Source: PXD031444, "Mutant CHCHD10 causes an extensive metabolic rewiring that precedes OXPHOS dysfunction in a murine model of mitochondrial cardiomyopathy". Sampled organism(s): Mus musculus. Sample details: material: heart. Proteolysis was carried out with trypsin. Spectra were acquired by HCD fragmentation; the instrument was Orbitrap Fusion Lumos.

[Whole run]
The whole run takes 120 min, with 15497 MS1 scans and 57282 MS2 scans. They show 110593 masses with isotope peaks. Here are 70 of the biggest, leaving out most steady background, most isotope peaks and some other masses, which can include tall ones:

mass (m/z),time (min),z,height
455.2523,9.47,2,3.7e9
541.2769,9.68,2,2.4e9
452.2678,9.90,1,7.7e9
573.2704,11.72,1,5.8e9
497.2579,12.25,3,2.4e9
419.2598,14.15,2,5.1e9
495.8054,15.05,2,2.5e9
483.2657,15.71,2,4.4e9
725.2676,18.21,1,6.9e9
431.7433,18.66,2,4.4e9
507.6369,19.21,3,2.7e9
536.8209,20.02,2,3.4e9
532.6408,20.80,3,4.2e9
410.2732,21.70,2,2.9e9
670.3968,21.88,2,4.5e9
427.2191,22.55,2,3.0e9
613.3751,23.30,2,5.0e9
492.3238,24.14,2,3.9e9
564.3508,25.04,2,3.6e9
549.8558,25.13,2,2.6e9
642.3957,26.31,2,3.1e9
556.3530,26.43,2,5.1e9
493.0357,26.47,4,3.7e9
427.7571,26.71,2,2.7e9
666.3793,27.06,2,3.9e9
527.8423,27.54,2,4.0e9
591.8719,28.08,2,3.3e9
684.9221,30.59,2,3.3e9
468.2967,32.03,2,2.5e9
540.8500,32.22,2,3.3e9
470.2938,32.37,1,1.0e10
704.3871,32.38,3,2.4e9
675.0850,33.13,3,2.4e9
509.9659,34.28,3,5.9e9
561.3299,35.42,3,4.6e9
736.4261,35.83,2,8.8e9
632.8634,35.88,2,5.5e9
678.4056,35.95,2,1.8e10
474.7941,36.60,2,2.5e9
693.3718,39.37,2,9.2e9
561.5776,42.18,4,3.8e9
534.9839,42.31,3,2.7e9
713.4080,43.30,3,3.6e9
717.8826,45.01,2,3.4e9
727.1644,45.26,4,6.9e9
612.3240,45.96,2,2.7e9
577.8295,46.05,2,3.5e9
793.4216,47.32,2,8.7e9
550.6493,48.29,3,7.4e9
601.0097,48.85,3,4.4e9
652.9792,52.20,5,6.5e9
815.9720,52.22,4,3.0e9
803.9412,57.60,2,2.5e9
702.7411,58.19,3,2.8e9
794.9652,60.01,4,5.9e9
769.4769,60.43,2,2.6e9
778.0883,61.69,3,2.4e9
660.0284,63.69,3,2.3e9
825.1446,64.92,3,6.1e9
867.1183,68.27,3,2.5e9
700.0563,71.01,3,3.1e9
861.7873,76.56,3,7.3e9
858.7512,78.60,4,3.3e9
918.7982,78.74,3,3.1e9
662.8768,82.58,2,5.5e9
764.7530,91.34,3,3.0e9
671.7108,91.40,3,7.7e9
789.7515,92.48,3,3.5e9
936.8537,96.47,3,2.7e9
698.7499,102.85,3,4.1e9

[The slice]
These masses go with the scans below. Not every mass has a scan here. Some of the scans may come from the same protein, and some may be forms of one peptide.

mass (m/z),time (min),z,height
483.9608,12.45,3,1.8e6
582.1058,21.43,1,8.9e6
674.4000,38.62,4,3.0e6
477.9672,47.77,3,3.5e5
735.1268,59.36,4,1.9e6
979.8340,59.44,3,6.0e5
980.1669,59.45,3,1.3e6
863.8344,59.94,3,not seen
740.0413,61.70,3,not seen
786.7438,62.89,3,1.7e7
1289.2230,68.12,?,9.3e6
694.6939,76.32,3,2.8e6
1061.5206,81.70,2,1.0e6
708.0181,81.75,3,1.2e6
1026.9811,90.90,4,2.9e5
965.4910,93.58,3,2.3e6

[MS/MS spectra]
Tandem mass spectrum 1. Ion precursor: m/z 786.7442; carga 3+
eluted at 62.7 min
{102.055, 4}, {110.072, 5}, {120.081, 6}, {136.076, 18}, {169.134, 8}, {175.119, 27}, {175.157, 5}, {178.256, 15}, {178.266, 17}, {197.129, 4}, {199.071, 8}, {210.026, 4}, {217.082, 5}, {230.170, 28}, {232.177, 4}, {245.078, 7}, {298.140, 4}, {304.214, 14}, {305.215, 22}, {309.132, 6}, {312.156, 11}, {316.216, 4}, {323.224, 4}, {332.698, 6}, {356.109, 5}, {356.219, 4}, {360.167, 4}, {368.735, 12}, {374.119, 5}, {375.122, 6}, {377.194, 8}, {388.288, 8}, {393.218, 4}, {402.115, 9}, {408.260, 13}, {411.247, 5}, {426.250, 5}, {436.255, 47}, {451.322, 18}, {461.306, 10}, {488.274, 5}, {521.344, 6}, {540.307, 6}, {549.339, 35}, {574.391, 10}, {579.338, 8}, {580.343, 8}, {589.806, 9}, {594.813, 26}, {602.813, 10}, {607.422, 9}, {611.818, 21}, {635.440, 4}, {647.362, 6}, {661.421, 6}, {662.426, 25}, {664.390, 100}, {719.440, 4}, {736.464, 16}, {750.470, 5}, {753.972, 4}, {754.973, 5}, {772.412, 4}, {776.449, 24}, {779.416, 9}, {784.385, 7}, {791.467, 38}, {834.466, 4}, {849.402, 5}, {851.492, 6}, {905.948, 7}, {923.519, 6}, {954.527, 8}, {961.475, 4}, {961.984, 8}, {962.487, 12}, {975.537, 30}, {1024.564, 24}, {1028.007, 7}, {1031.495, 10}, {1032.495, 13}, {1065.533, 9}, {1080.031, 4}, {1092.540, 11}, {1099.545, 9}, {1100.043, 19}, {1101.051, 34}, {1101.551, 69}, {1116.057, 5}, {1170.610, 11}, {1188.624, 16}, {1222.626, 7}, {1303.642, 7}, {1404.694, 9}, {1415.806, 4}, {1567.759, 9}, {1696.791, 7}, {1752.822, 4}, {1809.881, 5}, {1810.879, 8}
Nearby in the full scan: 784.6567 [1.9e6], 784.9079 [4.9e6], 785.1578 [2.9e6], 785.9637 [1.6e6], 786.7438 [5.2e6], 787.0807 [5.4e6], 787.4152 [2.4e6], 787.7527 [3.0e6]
Ion assignments: 175.119 y1 +R, 607.422 y2 +K(+304.21), 304.214 y2++, 736.464 y3 +E, 368.735 y3++, 851.492 y4 +D, 426.250 y4++, 1188.624 y7 +SSY, 594.813 y7++, 1303.642 y8 +D, 1404.694 y9 +T, 1567.759 y10 +Y, 784.385 y10++, 1696.791 y11 +E, 1809.881 y12 +L, 961.984 y13++ +L, 436.255 b1 +(+304.21)-M, 549.339 b2 +L, 662.426 b3 +L, 791.467 b4 +E, 954.527 b5 +Y, 1170.610 b7 +TD, 719.440 y3-NH3, 834.466 y4-NH3, 408.260 a1, 521.344 a2, 356.219 LLE internal, 102.055 Imm-E, 136.076 Imm-Y, 305.215 tag ion, 962.487 y13++ M+1, 1810.879 y12 M+1
Likeliest peptide: (+304.21)-MLLEYTDSSYDEK(+304.21)R (almost certain)

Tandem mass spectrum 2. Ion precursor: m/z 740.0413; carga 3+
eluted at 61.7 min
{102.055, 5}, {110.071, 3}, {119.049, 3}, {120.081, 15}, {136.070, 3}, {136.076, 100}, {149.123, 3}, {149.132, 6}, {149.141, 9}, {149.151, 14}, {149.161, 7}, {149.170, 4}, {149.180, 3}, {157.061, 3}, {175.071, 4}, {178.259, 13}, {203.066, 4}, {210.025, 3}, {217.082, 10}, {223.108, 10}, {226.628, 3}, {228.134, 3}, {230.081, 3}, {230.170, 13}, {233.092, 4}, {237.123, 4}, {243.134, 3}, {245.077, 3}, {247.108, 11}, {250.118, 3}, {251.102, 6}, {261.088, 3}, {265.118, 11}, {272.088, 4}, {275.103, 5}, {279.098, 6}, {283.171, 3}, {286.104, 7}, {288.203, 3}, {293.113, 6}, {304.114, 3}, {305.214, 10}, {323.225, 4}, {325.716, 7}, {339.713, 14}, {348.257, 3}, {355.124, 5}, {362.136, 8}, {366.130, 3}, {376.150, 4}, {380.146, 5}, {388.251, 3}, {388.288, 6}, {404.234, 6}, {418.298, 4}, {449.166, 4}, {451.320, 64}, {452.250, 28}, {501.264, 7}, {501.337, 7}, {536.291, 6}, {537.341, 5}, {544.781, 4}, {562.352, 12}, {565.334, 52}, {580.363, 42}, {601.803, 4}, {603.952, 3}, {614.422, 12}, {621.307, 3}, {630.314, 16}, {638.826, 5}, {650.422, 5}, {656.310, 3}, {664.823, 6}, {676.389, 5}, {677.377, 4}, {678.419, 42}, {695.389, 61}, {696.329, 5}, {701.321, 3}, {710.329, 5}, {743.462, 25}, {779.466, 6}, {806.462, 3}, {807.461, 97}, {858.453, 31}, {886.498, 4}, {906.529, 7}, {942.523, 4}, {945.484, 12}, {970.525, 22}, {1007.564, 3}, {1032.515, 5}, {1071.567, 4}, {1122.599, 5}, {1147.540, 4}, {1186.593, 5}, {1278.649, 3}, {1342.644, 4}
Ion assignments: 451.320 y1 +K(+304.21), 580.363 y2 +E, 695.389 y3 +D, 858.453 y4 +Y, 945.484 y5 +S, 1032.515 y6 +S, 1147.540 y7 +D, 452.250 b1 +(+304.21)-M(+15.99), 565.334 b2 +L, 678.419 b3 +L, 807.461 b4 +E, 970.525 b5 +Y, 1071.567 b6 +T, 1186.593 b7 +D, 562.352 y2-H2O, 677.377 y3-H2O, 501.337 b2-CH4SO, 614.422 b3-CH4SO, 743.462 b4-CH4SO, 906.529 b5-CH4SO, 1122.599 b7-CH4SO, 1342.644 b9-H2O, 537.341 a2, 650.422 a3, 779.466 a4, 942.523 a5, 157.061 SS-H2O internal, 175.071 SS internal, 203.066 DS internal, 217.082 TD internal, 223.108 SY-CO internal, 233.092 SY-H2O internal, 237.123 YT-CO internal, 243.134 LE internal, 245.077 DE internal, 247.108 YT-H2O internal, 251.102 SY internal, 265.118 YT internal, 275.103 EY-H2O internal, 279.098 YD internal, 286.104 TDS-H2O internal, 293.113 EY internal, 304.114 TDS internal, 362.136 YTD-H2O internal, 366.130 SYD internal, 380.146 YTD internal, 102.055 Imm-E, 136.076 Imm-Y, 305.214 tag ion
Likeliest peptide: (+304.21)-M(+15.99)LLEYTDSSYDEK(+304.21) (almost certain)

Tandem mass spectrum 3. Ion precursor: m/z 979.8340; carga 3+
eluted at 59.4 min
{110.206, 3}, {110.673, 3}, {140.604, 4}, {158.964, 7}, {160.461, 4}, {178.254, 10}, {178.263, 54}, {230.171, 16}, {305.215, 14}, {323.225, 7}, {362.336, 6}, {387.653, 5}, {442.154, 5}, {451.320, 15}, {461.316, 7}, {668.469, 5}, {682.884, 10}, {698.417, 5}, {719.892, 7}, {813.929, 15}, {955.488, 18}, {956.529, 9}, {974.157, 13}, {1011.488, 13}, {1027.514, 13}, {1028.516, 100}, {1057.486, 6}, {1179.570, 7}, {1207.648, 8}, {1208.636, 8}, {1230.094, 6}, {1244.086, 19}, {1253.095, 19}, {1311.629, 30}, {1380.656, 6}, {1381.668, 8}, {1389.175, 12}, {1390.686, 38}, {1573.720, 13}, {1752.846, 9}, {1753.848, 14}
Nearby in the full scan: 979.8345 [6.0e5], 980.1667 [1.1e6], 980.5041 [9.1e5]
Ion assignments: 451.320 y1 +K(+304.21), 682.884 y8++, 813.929 y10++ +FD, 955.488 y13++ +APD, 461.316 b1 +(+304.21)-R, 1028.516 b6, 1311.629 b9 +APD, 1573.720 b11 +FD, 1179.570 b17++, 1244.086 b18++ +E, 1230.094 y18-H2O++, 1011.488 b6-NH3, 1057.486 b15-NH3++, 974.157 precursor-NH3+++, 305.215 tag ion
Likeliest peptide: (+304.21)-RYTMGDAPDFDRSQWLNEK(+304.21) (highly likely)

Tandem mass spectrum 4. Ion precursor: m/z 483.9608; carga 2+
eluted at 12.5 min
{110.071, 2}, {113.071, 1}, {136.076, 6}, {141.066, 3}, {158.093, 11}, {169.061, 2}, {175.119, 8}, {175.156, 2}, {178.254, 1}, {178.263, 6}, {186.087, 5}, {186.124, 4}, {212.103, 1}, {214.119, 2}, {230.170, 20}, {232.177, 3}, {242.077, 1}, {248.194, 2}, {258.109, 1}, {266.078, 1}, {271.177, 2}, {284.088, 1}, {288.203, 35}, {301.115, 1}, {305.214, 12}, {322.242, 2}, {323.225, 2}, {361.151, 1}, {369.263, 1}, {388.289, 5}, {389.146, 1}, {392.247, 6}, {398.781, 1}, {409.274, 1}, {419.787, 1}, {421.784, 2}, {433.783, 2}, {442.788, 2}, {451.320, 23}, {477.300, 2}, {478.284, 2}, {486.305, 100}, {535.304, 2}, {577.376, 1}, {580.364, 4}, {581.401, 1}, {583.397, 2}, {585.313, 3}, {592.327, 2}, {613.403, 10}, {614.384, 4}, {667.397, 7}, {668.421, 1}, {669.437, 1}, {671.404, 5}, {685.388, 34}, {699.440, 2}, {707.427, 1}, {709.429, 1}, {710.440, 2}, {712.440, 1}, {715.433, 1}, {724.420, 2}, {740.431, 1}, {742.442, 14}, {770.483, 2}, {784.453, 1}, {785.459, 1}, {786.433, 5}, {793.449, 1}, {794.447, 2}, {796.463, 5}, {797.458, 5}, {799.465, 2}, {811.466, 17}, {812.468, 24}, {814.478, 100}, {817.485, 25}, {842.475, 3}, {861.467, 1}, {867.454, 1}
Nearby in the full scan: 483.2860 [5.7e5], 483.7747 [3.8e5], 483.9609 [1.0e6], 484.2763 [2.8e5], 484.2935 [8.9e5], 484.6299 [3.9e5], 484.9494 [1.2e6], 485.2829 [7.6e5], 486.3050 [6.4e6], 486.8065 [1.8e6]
Ion assignments: nothing assigned
Likeliest peptide: unknown

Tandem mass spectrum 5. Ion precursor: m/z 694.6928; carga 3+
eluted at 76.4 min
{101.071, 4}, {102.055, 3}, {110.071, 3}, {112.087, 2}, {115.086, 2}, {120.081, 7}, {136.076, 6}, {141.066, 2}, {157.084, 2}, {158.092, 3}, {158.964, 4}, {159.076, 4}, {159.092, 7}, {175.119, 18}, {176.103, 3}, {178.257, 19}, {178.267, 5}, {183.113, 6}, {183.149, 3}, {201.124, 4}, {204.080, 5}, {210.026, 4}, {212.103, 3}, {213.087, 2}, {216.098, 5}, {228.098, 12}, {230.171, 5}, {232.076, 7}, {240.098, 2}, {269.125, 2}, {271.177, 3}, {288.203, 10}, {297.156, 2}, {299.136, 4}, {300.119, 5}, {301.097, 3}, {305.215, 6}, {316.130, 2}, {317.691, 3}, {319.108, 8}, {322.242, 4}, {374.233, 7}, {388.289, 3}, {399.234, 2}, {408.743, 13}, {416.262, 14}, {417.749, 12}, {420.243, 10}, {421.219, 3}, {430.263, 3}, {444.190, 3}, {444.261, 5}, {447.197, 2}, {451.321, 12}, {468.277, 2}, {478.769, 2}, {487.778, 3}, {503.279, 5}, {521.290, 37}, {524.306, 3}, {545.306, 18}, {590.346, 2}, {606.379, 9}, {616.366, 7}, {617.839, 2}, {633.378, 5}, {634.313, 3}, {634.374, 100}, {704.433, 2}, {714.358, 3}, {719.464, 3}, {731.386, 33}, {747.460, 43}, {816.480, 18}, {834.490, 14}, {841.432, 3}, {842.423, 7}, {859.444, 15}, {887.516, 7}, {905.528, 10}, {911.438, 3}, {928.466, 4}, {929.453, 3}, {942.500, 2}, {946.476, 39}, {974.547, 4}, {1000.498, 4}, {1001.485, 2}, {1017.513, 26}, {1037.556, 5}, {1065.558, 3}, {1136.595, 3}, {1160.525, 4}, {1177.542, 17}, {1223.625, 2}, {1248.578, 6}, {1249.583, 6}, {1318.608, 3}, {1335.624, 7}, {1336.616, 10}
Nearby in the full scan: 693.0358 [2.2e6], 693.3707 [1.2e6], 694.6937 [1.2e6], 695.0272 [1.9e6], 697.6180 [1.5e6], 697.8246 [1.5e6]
Ion assignments: 175.119 y1 +R, 288.203 y2 +L, 416.262 y3 +Q, 545.306 y4 +E, 731.386 y5 +W, 859.444 y6 +Q, 946.476 y7 +S, 1017.513 y8 +A, 1177.542 y9 +C(+57.02), 1248.578 y10 +A, 1335.624 y11 +S, 420.243 b1 +(+304.21)-D, 521.290 b2 +T, 634.374 b3 +L, 747.460 b4 +I, 834.490 b5 +S, 905.528 b6 +A, 1065.558 b7 +C(+57.02), 1136.595 b8 +A, 1223.625 b9 +S, 158.092 y1-NH3, 271.177 y2-NH3, 399.234 y3-NH3, 714.358 y5-NH3, 841.432 y6-H2O, 842.423 y6-NH3, 421.219 y6-H2O++, 928.466 y7-H2O, 929.453 y7-NH3, 1160.525 y9-NH3, 503.279 b2-H2O, 616.366 b3-H2O, 816.480 b5-H2O, 887.516 b6-H2O, 606.379 a3, 719.464 a4, 141.066 SA-H2O internal, 159.076 SA internal, 183.113 IS-H2O internal, 201.124 IS internal, 204.080 AC(+57.02)-CO internal, 216.098 SQ internal, 232.076 AC(+57.02) internal, 301.097 SAC(+57.02)-H2O internal, 316.130 WE internal, 319.108 SAC(+57.02) internal, 444.190 QWE internal, 101.071 Imm-Q, 102.055 Imm-E, 112.087 Imm-R-NH3, 159.092 Imm-W, 305.215 tag ion, 1249.583 y10 M+1, 1336.616 y11 M+1
Likeliest peptide: (+304.21)-DTLISAC(+57.02)ASQWEQLR (almost certain)

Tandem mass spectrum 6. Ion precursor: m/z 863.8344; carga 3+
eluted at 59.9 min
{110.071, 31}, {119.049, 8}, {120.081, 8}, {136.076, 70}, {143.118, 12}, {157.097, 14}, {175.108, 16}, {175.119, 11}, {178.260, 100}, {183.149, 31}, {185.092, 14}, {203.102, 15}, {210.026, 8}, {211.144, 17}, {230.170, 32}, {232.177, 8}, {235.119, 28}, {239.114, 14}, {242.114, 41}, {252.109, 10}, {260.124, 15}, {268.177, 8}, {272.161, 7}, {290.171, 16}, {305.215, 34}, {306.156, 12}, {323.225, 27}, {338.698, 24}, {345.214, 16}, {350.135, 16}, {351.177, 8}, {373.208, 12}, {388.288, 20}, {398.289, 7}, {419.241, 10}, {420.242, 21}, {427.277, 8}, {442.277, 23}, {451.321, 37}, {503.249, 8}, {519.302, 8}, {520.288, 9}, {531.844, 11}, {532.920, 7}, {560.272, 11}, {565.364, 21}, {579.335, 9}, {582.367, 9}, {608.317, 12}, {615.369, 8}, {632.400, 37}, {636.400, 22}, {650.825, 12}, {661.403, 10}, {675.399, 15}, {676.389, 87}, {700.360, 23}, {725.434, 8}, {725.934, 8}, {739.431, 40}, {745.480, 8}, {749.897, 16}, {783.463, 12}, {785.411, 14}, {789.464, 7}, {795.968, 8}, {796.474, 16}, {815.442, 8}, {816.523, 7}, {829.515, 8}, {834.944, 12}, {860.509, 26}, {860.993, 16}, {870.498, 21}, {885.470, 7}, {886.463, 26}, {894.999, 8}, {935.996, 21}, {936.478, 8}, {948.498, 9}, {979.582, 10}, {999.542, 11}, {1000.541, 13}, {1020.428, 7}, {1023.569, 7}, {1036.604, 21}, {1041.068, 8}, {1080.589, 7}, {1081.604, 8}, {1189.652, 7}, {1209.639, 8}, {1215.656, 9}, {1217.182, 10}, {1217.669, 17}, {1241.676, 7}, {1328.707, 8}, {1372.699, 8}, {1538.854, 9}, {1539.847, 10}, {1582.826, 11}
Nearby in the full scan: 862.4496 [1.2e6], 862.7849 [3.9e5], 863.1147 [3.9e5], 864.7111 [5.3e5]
Ion assignments: 451.321 y1 +K(+304.21), 565.364 y2 +N, 636.400 y3 +A, 783.463 y4 +F, 870.498 y5 +S, 999.542 y6 +E, 420.242 b1 +(+304.21)-D, 531.844 b4++ +K(+304.21)PI, 582.367 b5++ +T, 675.399 b7++ +GE, 739.431 b8++ +Q, 795.968 b9++ +I, 894.999 b11-H2O++, 120.081 Imm-F, 305.215 tag ion, 1000.541 y6 M+1
Likeliest peptide: (+304.21)-DK(+304.21)PITGEQIESFANK(+304.21) (almost certain)

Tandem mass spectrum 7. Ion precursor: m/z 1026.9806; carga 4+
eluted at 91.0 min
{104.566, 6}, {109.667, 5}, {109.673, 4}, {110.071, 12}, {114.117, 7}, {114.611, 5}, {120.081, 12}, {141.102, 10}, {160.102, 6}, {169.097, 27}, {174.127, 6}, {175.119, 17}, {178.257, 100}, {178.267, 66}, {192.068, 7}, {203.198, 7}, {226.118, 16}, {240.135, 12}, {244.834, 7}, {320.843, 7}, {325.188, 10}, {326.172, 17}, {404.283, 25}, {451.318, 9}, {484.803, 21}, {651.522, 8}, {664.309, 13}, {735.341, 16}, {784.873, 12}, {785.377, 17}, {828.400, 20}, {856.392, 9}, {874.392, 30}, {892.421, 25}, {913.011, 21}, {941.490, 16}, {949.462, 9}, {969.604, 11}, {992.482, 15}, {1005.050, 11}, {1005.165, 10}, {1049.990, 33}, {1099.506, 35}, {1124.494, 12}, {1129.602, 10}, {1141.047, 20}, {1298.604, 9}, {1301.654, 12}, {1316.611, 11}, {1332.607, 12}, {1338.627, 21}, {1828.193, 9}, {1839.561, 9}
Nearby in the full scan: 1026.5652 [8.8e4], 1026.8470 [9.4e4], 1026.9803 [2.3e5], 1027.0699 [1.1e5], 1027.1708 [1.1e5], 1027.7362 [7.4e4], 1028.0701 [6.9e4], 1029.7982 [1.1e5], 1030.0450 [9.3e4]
Ion assignments: 175.119 y1 +R, 828.400 b5, 941.490 b6 +L, 1332.607 b9 +MME, 735.341 b10++ +H, 784.873 b11++ +V, 892.421 b14++ +SGA, 992.482 b16++ +LS, 1049.990 b17++ +D, 1316.611 b22++, 874.392 y8-CH4SO, 1099.506 y10-CH4SO, 1338.627 y13-CH4SO, 1141.047 b19-H2O++, 240.135 APA internal, 110.071 Imm-H, 120.081 Imm-F, 785.377 b11++ M+1
Likeliest peptide: (+304.21)-DASSYLMMEHVSGALSDLSFGEAPAAPQPSM(+15.99)SSEER (highly likely)

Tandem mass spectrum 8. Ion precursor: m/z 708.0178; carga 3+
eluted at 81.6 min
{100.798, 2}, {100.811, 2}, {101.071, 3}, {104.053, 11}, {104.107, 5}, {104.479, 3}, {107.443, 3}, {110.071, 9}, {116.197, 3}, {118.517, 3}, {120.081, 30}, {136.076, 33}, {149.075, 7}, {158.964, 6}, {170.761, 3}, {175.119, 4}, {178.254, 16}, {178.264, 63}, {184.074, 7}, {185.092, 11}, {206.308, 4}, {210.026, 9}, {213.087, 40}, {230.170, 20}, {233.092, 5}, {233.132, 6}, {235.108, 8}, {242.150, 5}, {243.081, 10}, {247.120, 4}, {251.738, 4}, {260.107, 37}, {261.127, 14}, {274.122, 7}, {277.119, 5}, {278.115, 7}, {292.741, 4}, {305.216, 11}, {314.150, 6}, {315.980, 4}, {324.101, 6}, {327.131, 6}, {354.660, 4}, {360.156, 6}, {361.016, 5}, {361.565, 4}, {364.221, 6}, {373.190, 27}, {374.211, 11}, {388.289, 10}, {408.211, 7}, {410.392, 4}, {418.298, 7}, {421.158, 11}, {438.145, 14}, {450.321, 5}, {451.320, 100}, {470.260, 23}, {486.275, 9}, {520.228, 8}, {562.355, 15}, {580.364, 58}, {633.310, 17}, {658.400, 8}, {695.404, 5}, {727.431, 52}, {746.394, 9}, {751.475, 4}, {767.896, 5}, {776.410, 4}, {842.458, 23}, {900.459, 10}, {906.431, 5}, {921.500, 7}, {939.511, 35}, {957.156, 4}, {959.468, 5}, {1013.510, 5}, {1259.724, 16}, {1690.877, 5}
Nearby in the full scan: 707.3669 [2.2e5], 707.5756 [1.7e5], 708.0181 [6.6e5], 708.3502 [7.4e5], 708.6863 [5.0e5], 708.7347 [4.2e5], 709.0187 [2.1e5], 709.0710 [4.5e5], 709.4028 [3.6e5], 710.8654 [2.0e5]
Ion assignments: 451.320 y1 +K(+304.21), 580.364 y2 +E, 727.431 y3 +F, 364.221 y3++, 842.458 y4 +D, 939.511 y5 +P, 470.260 y5++, 260.107 b2 +MQ, 373.190 b3 +L, 486.275 b4 +I, 633.310 b5 +M(+15.99), 746.394 b6 +L, 906.431 b7 +C(+57.02), 562.355 y2-H2O, 921.500 y5-H2O, 243.081 b2-NH3, 185.092 PD-CO internal, 213.087 PD internal, 233.132 IM(+15.99)-CO internal, 242.150 QL internal, 261.127 IM(+15.99) internal, 274.122 LC(+57.02) internal, 277.119 FE internal, 278.115 YN internal, 324.101 C(+57.02)Y internal, 327.131 NPD internal, 360.156 PDF internal, 374.211 LIM(+15.99) internal, 421.158 M(+15.99)LC(+57.02) internal, 438.145 C(+57.02)YN internal, 101.071 Imm-Q, 104.053 Imm-M, 120.081 Imm-F, 136.076 Imm-Y, 305.216 tag ion
Likeliest peptide: MQLIM(+15.99)LC(+57.02)YNPDFEK(+304.21) (almost certain)

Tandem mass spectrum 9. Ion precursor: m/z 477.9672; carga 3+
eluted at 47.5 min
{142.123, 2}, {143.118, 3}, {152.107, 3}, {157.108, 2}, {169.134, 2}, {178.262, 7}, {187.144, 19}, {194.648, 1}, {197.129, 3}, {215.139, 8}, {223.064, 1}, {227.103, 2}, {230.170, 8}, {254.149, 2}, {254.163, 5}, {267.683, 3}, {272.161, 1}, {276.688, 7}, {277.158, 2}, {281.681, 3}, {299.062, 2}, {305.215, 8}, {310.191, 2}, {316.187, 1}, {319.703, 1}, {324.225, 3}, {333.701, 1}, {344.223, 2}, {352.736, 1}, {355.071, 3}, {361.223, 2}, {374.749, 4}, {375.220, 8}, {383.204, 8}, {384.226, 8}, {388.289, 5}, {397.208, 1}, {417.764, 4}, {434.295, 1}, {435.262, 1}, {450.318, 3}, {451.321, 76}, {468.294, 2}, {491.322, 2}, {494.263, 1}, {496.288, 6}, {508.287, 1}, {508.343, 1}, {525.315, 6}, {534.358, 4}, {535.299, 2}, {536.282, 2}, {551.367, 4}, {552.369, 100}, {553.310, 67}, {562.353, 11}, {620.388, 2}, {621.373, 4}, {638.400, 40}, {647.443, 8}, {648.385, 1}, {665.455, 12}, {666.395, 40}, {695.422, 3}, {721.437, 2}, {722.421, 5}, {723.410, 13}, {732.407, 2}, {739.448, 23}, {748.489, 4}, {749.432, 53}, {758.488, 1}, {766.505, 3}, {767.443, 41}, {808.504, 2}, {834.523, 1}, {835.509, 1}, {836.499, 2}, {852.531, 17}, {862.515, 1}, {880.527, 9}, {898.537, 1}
Ion assignments: 451.321 y1 +K(+304.21), 552.369 y2 +T, 276.688 y2++, 665.455 y3 +L, 766.505 y4 +T, 638.400 y9++, 254.163 b2 +RP, 383.204 b3 +E, 496.288 b4 +L, 553.310 b5 +G, 277.158 b5++, 666.395 b6 +I, 333.701 b6++, 767.443 b7 +T, 384.226 b7++, 880.527 b8 +L, 434.295 y1-NH3, 534.358 y2-H2O, 267.683 y2-H2O++, 647.443 y3-H2O, 324.225 y3-H2O++, 748.489 y4-H2O, 374.749 y4-H2O++, 535.299 b5-H2O, 536.282 b5-NH3, 648.385 b6-H2O, 749.432 b7-H2O, 375.220 b7-H2O++, 862.515 b8-H2O, 468.294 a4, 525.315 a5, 739.448 a7, 852.531 a8, 187.144 IT-CO internal, 197.129 IT-H2O internal, 215.139 IT internal, 227.103 PE internal, 254.149 GIT-H2O internal, 272.161 GIT internal, 316.187 TLT internal, 397.208 PELG internal, 305.215 tag ion
Likeliest peptide: RPELGITLTK(+304.21) (almost certain)

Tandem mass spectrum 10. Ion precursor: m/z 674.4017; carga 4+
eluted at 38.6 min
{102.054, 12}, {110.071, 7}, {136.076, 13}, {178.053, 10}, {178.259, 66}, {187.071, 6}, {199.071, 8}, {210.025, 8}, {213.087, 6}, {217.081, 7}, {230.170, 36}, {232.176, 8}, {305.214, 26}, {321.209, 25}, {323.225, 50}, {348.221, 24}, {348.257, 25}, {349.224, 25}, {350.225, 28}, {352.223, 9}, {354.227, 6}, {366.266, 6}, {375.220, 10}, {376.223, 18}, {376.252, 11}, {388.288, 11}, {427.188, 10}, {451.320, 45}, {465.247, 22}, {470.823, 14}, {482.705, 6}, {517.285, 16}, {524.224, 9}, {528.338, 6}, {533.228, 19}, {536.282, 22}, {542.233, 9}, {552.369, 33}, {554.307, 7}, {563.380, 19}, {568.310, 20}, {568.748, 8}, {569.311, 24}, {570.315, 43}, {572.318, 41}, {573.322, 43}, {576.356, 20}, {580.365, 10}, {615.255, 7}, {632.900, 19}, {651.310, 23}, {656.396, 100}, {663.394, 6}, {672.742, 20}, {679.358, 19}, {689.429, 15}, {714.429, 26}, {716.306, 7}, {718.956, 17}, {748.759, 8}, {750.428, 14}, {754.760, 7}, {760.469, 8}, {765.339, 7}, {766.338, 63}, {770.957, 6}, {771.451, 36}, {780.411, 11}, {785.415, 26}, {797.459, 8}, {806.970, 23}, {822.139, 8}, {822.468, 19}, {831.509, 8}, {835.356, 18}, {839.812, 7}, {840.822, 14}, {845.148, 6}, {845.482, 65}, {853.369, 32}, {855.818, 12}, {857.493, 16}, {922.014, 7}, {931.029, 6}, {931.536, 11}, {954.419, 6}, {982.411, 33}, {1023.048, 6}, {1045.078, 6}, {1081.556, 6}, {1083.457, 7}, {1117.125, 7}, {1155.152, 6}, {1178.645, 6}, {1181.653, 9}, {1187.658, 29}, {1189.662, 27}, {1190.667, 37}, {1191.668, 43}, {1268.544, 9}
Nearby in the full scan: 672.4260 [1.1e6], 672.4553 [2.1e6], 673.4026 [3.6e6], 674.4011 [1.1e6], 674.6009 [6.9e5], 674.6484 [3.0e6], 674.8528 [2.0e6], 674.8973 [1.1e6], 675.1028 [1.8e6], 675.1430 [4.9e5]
Ion assignments: 451.320 y1 +K(+304.21), 580.365 y2 +E, 563.380 y4++ +K(+304.21)L, 718.956 y7++ +PVD, 831.509 y9++ +PQ, 672.742 y12+++ +TPR, 376.252 b1 +(+304.21)-A, 679.358 b4 +SSE, 780.411 b5 +T, 517.285 b7++ +PR, 785.415 b12++, 748.759 b15+++ +K(+304.21)LE, 348.257 a1, 102.054 Imm-E, 305.214 tag ion
Likeliest peptide: (+304.21)-ASSETPRPQPVDK(+304.21)LEK(+304.21) (highly likely)

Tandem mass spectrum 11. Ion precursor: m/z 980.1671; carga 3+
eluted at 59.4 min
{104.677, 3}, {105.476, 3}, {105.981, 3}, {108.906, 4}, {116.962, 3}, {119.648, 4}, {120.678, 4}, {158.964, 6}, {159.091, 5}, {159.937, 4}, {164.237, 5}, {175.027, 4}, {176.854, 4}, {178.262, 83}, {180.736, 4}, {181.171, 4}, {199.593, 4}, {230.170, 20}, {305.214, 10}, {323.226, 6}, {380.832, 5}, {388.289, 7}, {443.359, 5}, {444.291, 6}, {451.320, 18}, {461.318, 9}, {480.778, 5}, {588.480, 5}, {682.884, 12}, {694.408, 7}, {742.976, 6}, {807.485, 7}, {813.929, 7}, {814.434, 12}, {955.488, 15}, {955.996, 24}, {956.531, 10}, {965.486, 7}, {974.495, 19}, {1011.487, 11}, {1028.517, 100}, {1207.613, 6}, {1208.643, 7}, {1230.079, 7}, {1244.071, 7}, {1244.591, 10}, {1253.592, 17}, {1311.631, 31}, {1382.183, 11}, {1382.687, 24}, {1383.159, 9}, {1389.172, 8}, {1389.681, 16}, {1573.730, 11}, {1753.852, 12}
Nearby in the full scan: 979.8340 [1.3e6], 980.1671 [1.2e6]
Ion assignments: 451.320 y1 +K(+304.21), 694.408 y3 +NE, 807.485 y4 +L, 1208.643 y7 +SQW, 682.884 y8++ +R, 813.929 y10++ +FD, 955.488 y13++ +APD, 461.318 b1 +(+304.21)-R, 1028.517 b6, 1311.631 b9 +APD, 1573.730 b11 +FD, 1244.071 b18++, 1230.079 y18-H2O++, 1011.487 b6-NH3, 159.091 Imm-W, 305.214 tag ion, 814.434 y10++ M+1, 955.996 y13++ M+1
Likeliest peptide: (+304.21)-RYTMGDAPDFDRSQWLNEK(+304.21) at M+1 (highly likely)

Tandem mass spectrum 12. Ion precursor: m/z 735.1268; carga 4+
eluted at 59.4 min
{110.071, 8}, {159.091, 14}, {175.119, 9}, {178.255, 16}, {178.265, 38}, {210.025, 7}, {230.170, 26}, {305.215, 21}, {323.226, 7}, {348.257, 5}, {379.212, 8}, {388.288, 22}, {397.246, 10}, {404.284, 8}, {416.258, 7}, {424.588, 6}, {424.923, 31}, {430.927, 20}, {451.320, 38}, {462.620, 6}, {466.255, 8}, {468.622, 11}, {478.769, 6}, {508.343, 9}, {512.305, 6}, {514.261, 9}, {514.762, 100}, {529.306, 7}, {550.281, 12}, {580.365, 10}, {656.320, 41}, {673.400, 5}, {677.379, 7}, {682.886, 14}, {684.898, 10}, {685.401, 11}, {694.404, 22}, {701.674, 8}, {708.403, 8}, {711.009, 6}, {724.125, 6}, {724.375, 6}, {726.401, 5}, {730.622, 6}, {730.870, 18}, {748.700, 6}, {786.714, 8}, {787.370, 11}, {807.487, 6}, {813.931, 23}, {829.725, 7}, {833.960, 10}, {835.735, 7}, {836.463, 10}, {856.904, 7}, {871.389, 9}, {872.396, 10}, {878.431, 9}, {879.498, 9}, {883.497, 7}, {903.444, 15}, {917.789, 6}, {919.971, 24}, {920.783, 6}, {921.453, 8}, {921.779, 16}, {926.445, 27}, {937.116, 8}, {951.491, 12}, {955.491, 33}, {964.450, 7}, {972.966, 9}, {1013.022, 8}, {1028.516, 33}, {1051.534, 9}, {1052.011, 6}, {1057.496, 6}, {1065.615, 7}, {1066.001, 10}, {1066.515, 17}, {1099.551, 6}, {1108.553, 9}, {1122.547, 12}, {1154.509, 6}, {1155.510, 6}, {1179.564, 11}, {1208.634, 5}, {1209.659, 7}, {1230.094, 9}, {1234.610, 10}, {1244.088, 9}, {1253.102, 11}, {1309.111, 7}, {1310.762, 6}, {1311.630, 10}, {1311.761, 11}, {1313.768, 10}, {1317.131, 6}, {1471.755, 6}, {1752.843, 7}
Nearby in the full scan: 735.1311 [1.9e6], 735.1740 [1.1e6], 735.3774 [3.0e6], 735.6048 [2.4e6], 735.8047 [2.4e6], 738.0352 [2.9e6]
Same neutral mass as scan 3, at another charge and at about the same time. The peaks in common include that scan's b6, b9, b17++, b18++, y1, y8++, y10++ and y13++.
Ion assignments: 451.320 y1 +K(+304.21), 580.365 y2 +E, 694.404 y3 +N, 807.487 y4 +L, 682.886 y8++, 813.931 y10++ +FD, 919.971 y12++ +PD, 955.491 y13++ +A, 1028.516 b6, 514.762 b6++, 1099.551 b7 +A, 550.281 b7++, 1311.630 b9 +PD, 656.320 b9++, 787.370 b11++ +FD, 972.966 b14++ +RSQ, 1066.001 b15++ +W, 711.009 b15+++, 1122.547 b16++ +L, 748.700 b16+++, 1179.564 b17++ +N, 786.714 b17+++, 1244.088 b18++ +E, 829.725 b18+++, 677.379 y3-NH3, 1230.094 y18-H2O++, 708.403 b3-NH3, 856.904 b12-NH3++, 964.450 b14-NH3++, 1057.496 b15-NH3++, 730.622 precursor-H2O++++, 730.870 precursor-NH3++++, 159.091 Imm-W, 305.215 tag ion
Likeliest peptide: (+304.21)-RYTMGDAPDFDRSQWLNEK(+304.21) (almost certain)

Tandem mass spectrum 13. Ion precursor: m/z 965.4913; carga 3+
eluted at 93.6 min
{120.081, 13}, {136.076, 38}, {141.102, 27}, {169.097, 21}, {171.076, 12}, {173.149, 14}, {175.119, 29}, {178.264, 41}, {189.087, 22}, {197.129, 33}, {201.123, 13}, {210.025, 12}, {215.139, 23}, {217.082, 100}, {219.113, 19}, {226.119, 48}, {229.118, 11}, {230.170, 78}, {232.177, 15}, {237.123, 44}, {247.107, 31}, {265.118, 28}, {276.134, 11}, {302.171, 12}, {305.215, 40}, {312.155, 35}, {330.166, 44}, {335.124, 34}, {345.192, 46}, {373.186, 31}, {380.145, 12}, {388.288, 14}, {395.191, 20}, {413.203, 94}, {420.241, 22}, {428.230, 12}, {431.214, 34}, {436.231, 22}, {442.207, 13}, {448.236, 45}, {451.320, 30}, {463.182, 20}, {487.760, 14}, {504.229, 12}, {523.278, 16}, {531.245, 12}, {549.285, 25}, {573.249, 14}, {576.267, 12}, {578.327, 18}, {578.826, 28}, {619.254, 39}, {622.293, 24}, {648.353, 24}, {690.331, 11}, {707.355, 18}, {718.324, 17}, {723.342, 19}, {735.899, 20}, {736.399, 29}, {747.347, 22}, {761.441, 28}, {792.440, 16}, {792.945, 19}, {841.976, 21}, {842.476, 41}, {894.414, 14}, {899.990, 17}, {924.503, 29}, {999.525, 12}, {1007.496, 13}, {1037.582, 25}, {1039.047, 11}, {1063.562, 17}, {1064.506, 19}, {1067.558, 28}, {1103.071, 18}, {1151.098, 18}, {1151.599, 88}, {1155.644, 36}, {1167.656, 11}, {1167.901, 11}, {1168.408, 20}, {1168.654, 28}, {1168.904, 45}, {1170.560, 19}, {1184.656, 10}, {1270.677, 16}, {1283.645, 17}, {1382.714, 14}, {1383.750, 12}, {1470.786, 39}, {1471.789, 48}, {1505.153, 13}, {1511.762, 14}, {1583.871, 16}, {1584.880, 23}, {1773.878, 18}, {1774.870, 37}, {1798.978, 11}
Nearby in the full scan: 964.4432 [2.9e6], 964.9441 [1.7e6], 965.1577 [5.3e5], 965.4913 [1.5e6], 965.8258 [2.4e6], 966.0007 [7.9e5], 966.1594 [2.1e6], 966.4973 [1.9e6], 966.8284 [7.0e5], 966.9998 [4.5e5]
Ion assignments: 175.119 y1 +R, 436.231 y3 +NF, 622.293 y5 +GE, 723.342 y6 +T, 1155.644 y7 +K(+304.21), 578.327 y7++, 1270.677 y8 +D, 1383.750 y9 +I, 1470.786 y10 +S, 735.899 y10++, 1583.871 y11 +I, 792.440 y11++, 841.976 y12++ +V, 1151.098 y18++, 217.082 b2 +TD, 330.166 b3 +I, 431.214 b4 +T, 312.155 b3-H2O, 413.203 b4-H2O, 576.267 b5-H2O, 189.087 a2, 302.171 a3, 226.119 PAG internal, 276.134 AGF internal, 373.186 PAGF internal, 504.229 PAGFM internal, 619.254 PAGFMD internal, 120.081 Imm-F, 136.076 Imm-Y, 305.215 tag ion, 736.399 y10++ M+1, 792.945 y11++ M+1, 842.476 y12++ M+1, 1471.789 y10 M+1, 1584.880 y11 M+1
Likeliest peptide: TDITYPAGFMDVISIDK(+304.21)TGENFR (almost certain)

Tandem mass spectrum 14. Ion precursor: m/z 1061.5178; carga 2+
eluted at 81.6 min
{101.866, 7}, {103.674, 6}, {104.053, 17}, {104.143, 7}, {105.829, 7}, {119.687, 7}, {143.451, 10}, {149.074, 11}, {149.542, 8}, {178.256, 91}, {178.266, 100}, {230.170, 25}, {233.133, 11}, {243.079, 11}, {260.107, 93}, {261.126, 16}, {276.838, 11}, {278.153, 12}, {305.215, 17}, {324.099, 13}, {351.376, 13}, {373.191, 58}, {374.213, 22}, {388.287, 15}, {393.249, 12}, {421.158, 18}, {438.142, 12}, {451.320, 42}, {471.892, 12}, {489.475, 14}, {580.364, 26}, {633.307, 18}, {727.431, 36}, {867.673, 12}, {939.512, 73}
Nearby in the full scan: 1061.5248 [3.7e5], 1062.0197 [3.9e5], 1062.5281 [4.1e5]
Same neutral mass as scan 8, in a different charge state and at about the same time. Recurring here: scan 8's b2, b3, b5, y1, y2, y3 and y5.
Ion assignments: 451.320 y1 +K(+304.21), 580.364 y2 +E, 727.431 y3 +F, 939.512 y5 +PD, 260.107 b2 +MQ, 373.191 b3 +L, 633.307 b5 +IM(+15.99), 243.079 b2-NH3, 233.133 IM(+15.99)-CO internal, 261.126 IM(+15.99) internal, 324.099 C(+57.02)Y internal, 374.213 LIM(+15.99) internal, 421.158 M(+15.99)LC(+57.02) internal, 438.142 C(+57.02)YN internal, 104.053 Imm-M, 305.215 tag ion
Likeliest peptide: MQLIM(+15.99)LC(+57.02)YNPDFEK(+304.21) (almost certain)

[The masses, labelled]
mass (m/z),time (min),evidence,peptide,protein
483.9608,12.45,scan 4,unlabelled,-
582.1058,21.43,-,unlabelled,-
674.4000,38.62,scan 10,(+304.21)-ASSETPRPQPVDK(+304.21)LEK(+304.21),Rnf214
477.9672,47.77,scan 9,RPELGITLTK(+304.21),Gyg1
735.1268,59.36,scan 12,(+304.21)-RYTMGDAPDFDRSQWLNEK(+304.21),Gstm1
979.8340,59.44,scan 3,(+304.21)-RYTMGDAPDFDRSQWLNEK(+304.21),Gstm1
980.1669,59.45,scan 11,(+304.21)-RYTMGDAPDFDRSQWLNEK(+304.21) at M+1,Gstm1
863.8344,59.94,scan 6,(+304.21)-DK(+304.21)PITGEQIESFANK(+304.21),Thoc1
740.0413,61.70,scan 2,(+304.21)-M(+15.99)LLEYTDSSYDEK(+304.21),Gstm1
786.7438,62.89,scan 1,(+304.21)-MLLEYTDSSYDEK(+304.21)R,Gstm1
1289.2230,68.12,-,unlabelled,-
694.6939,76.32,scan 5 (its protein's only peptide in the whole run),(+304.21)-DTLISAC(+57.02)ASQWEQLR,Trim47 (rests on one peptide)
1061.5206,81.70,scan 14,MQLIM(+15.99)LC(+57.02)YNPDFEK(+304.21),Gstm1
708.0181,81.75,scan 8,MQLIM(+15.99)LC(+57.02)YNPDFEK(+304.21),Gstm1
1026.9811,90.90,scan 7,(+304.21)-DASSYLMMEHVSGALSDLSFGEAPAAPQPSM(+15.99)SSEER,Gyg1
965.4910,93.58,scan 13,TDITYPAGFMDVISIDK(+304.21)TGENFR,Rps4x

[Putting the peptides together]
- Scans 1, 2, 3, 8, 11, 12 and 14: 4 peptides of Glutathione S-transferase Mu 1 (Gstm1, P10649). These scans cover residues 19-50 and 109-122 of its 218 residues.
- Scans 7 and 9: 2 peptides of Glycogenin-1 (Gyg1, Q9R062). These scans cover residues 77-86 and 269-304 of its 333 residues.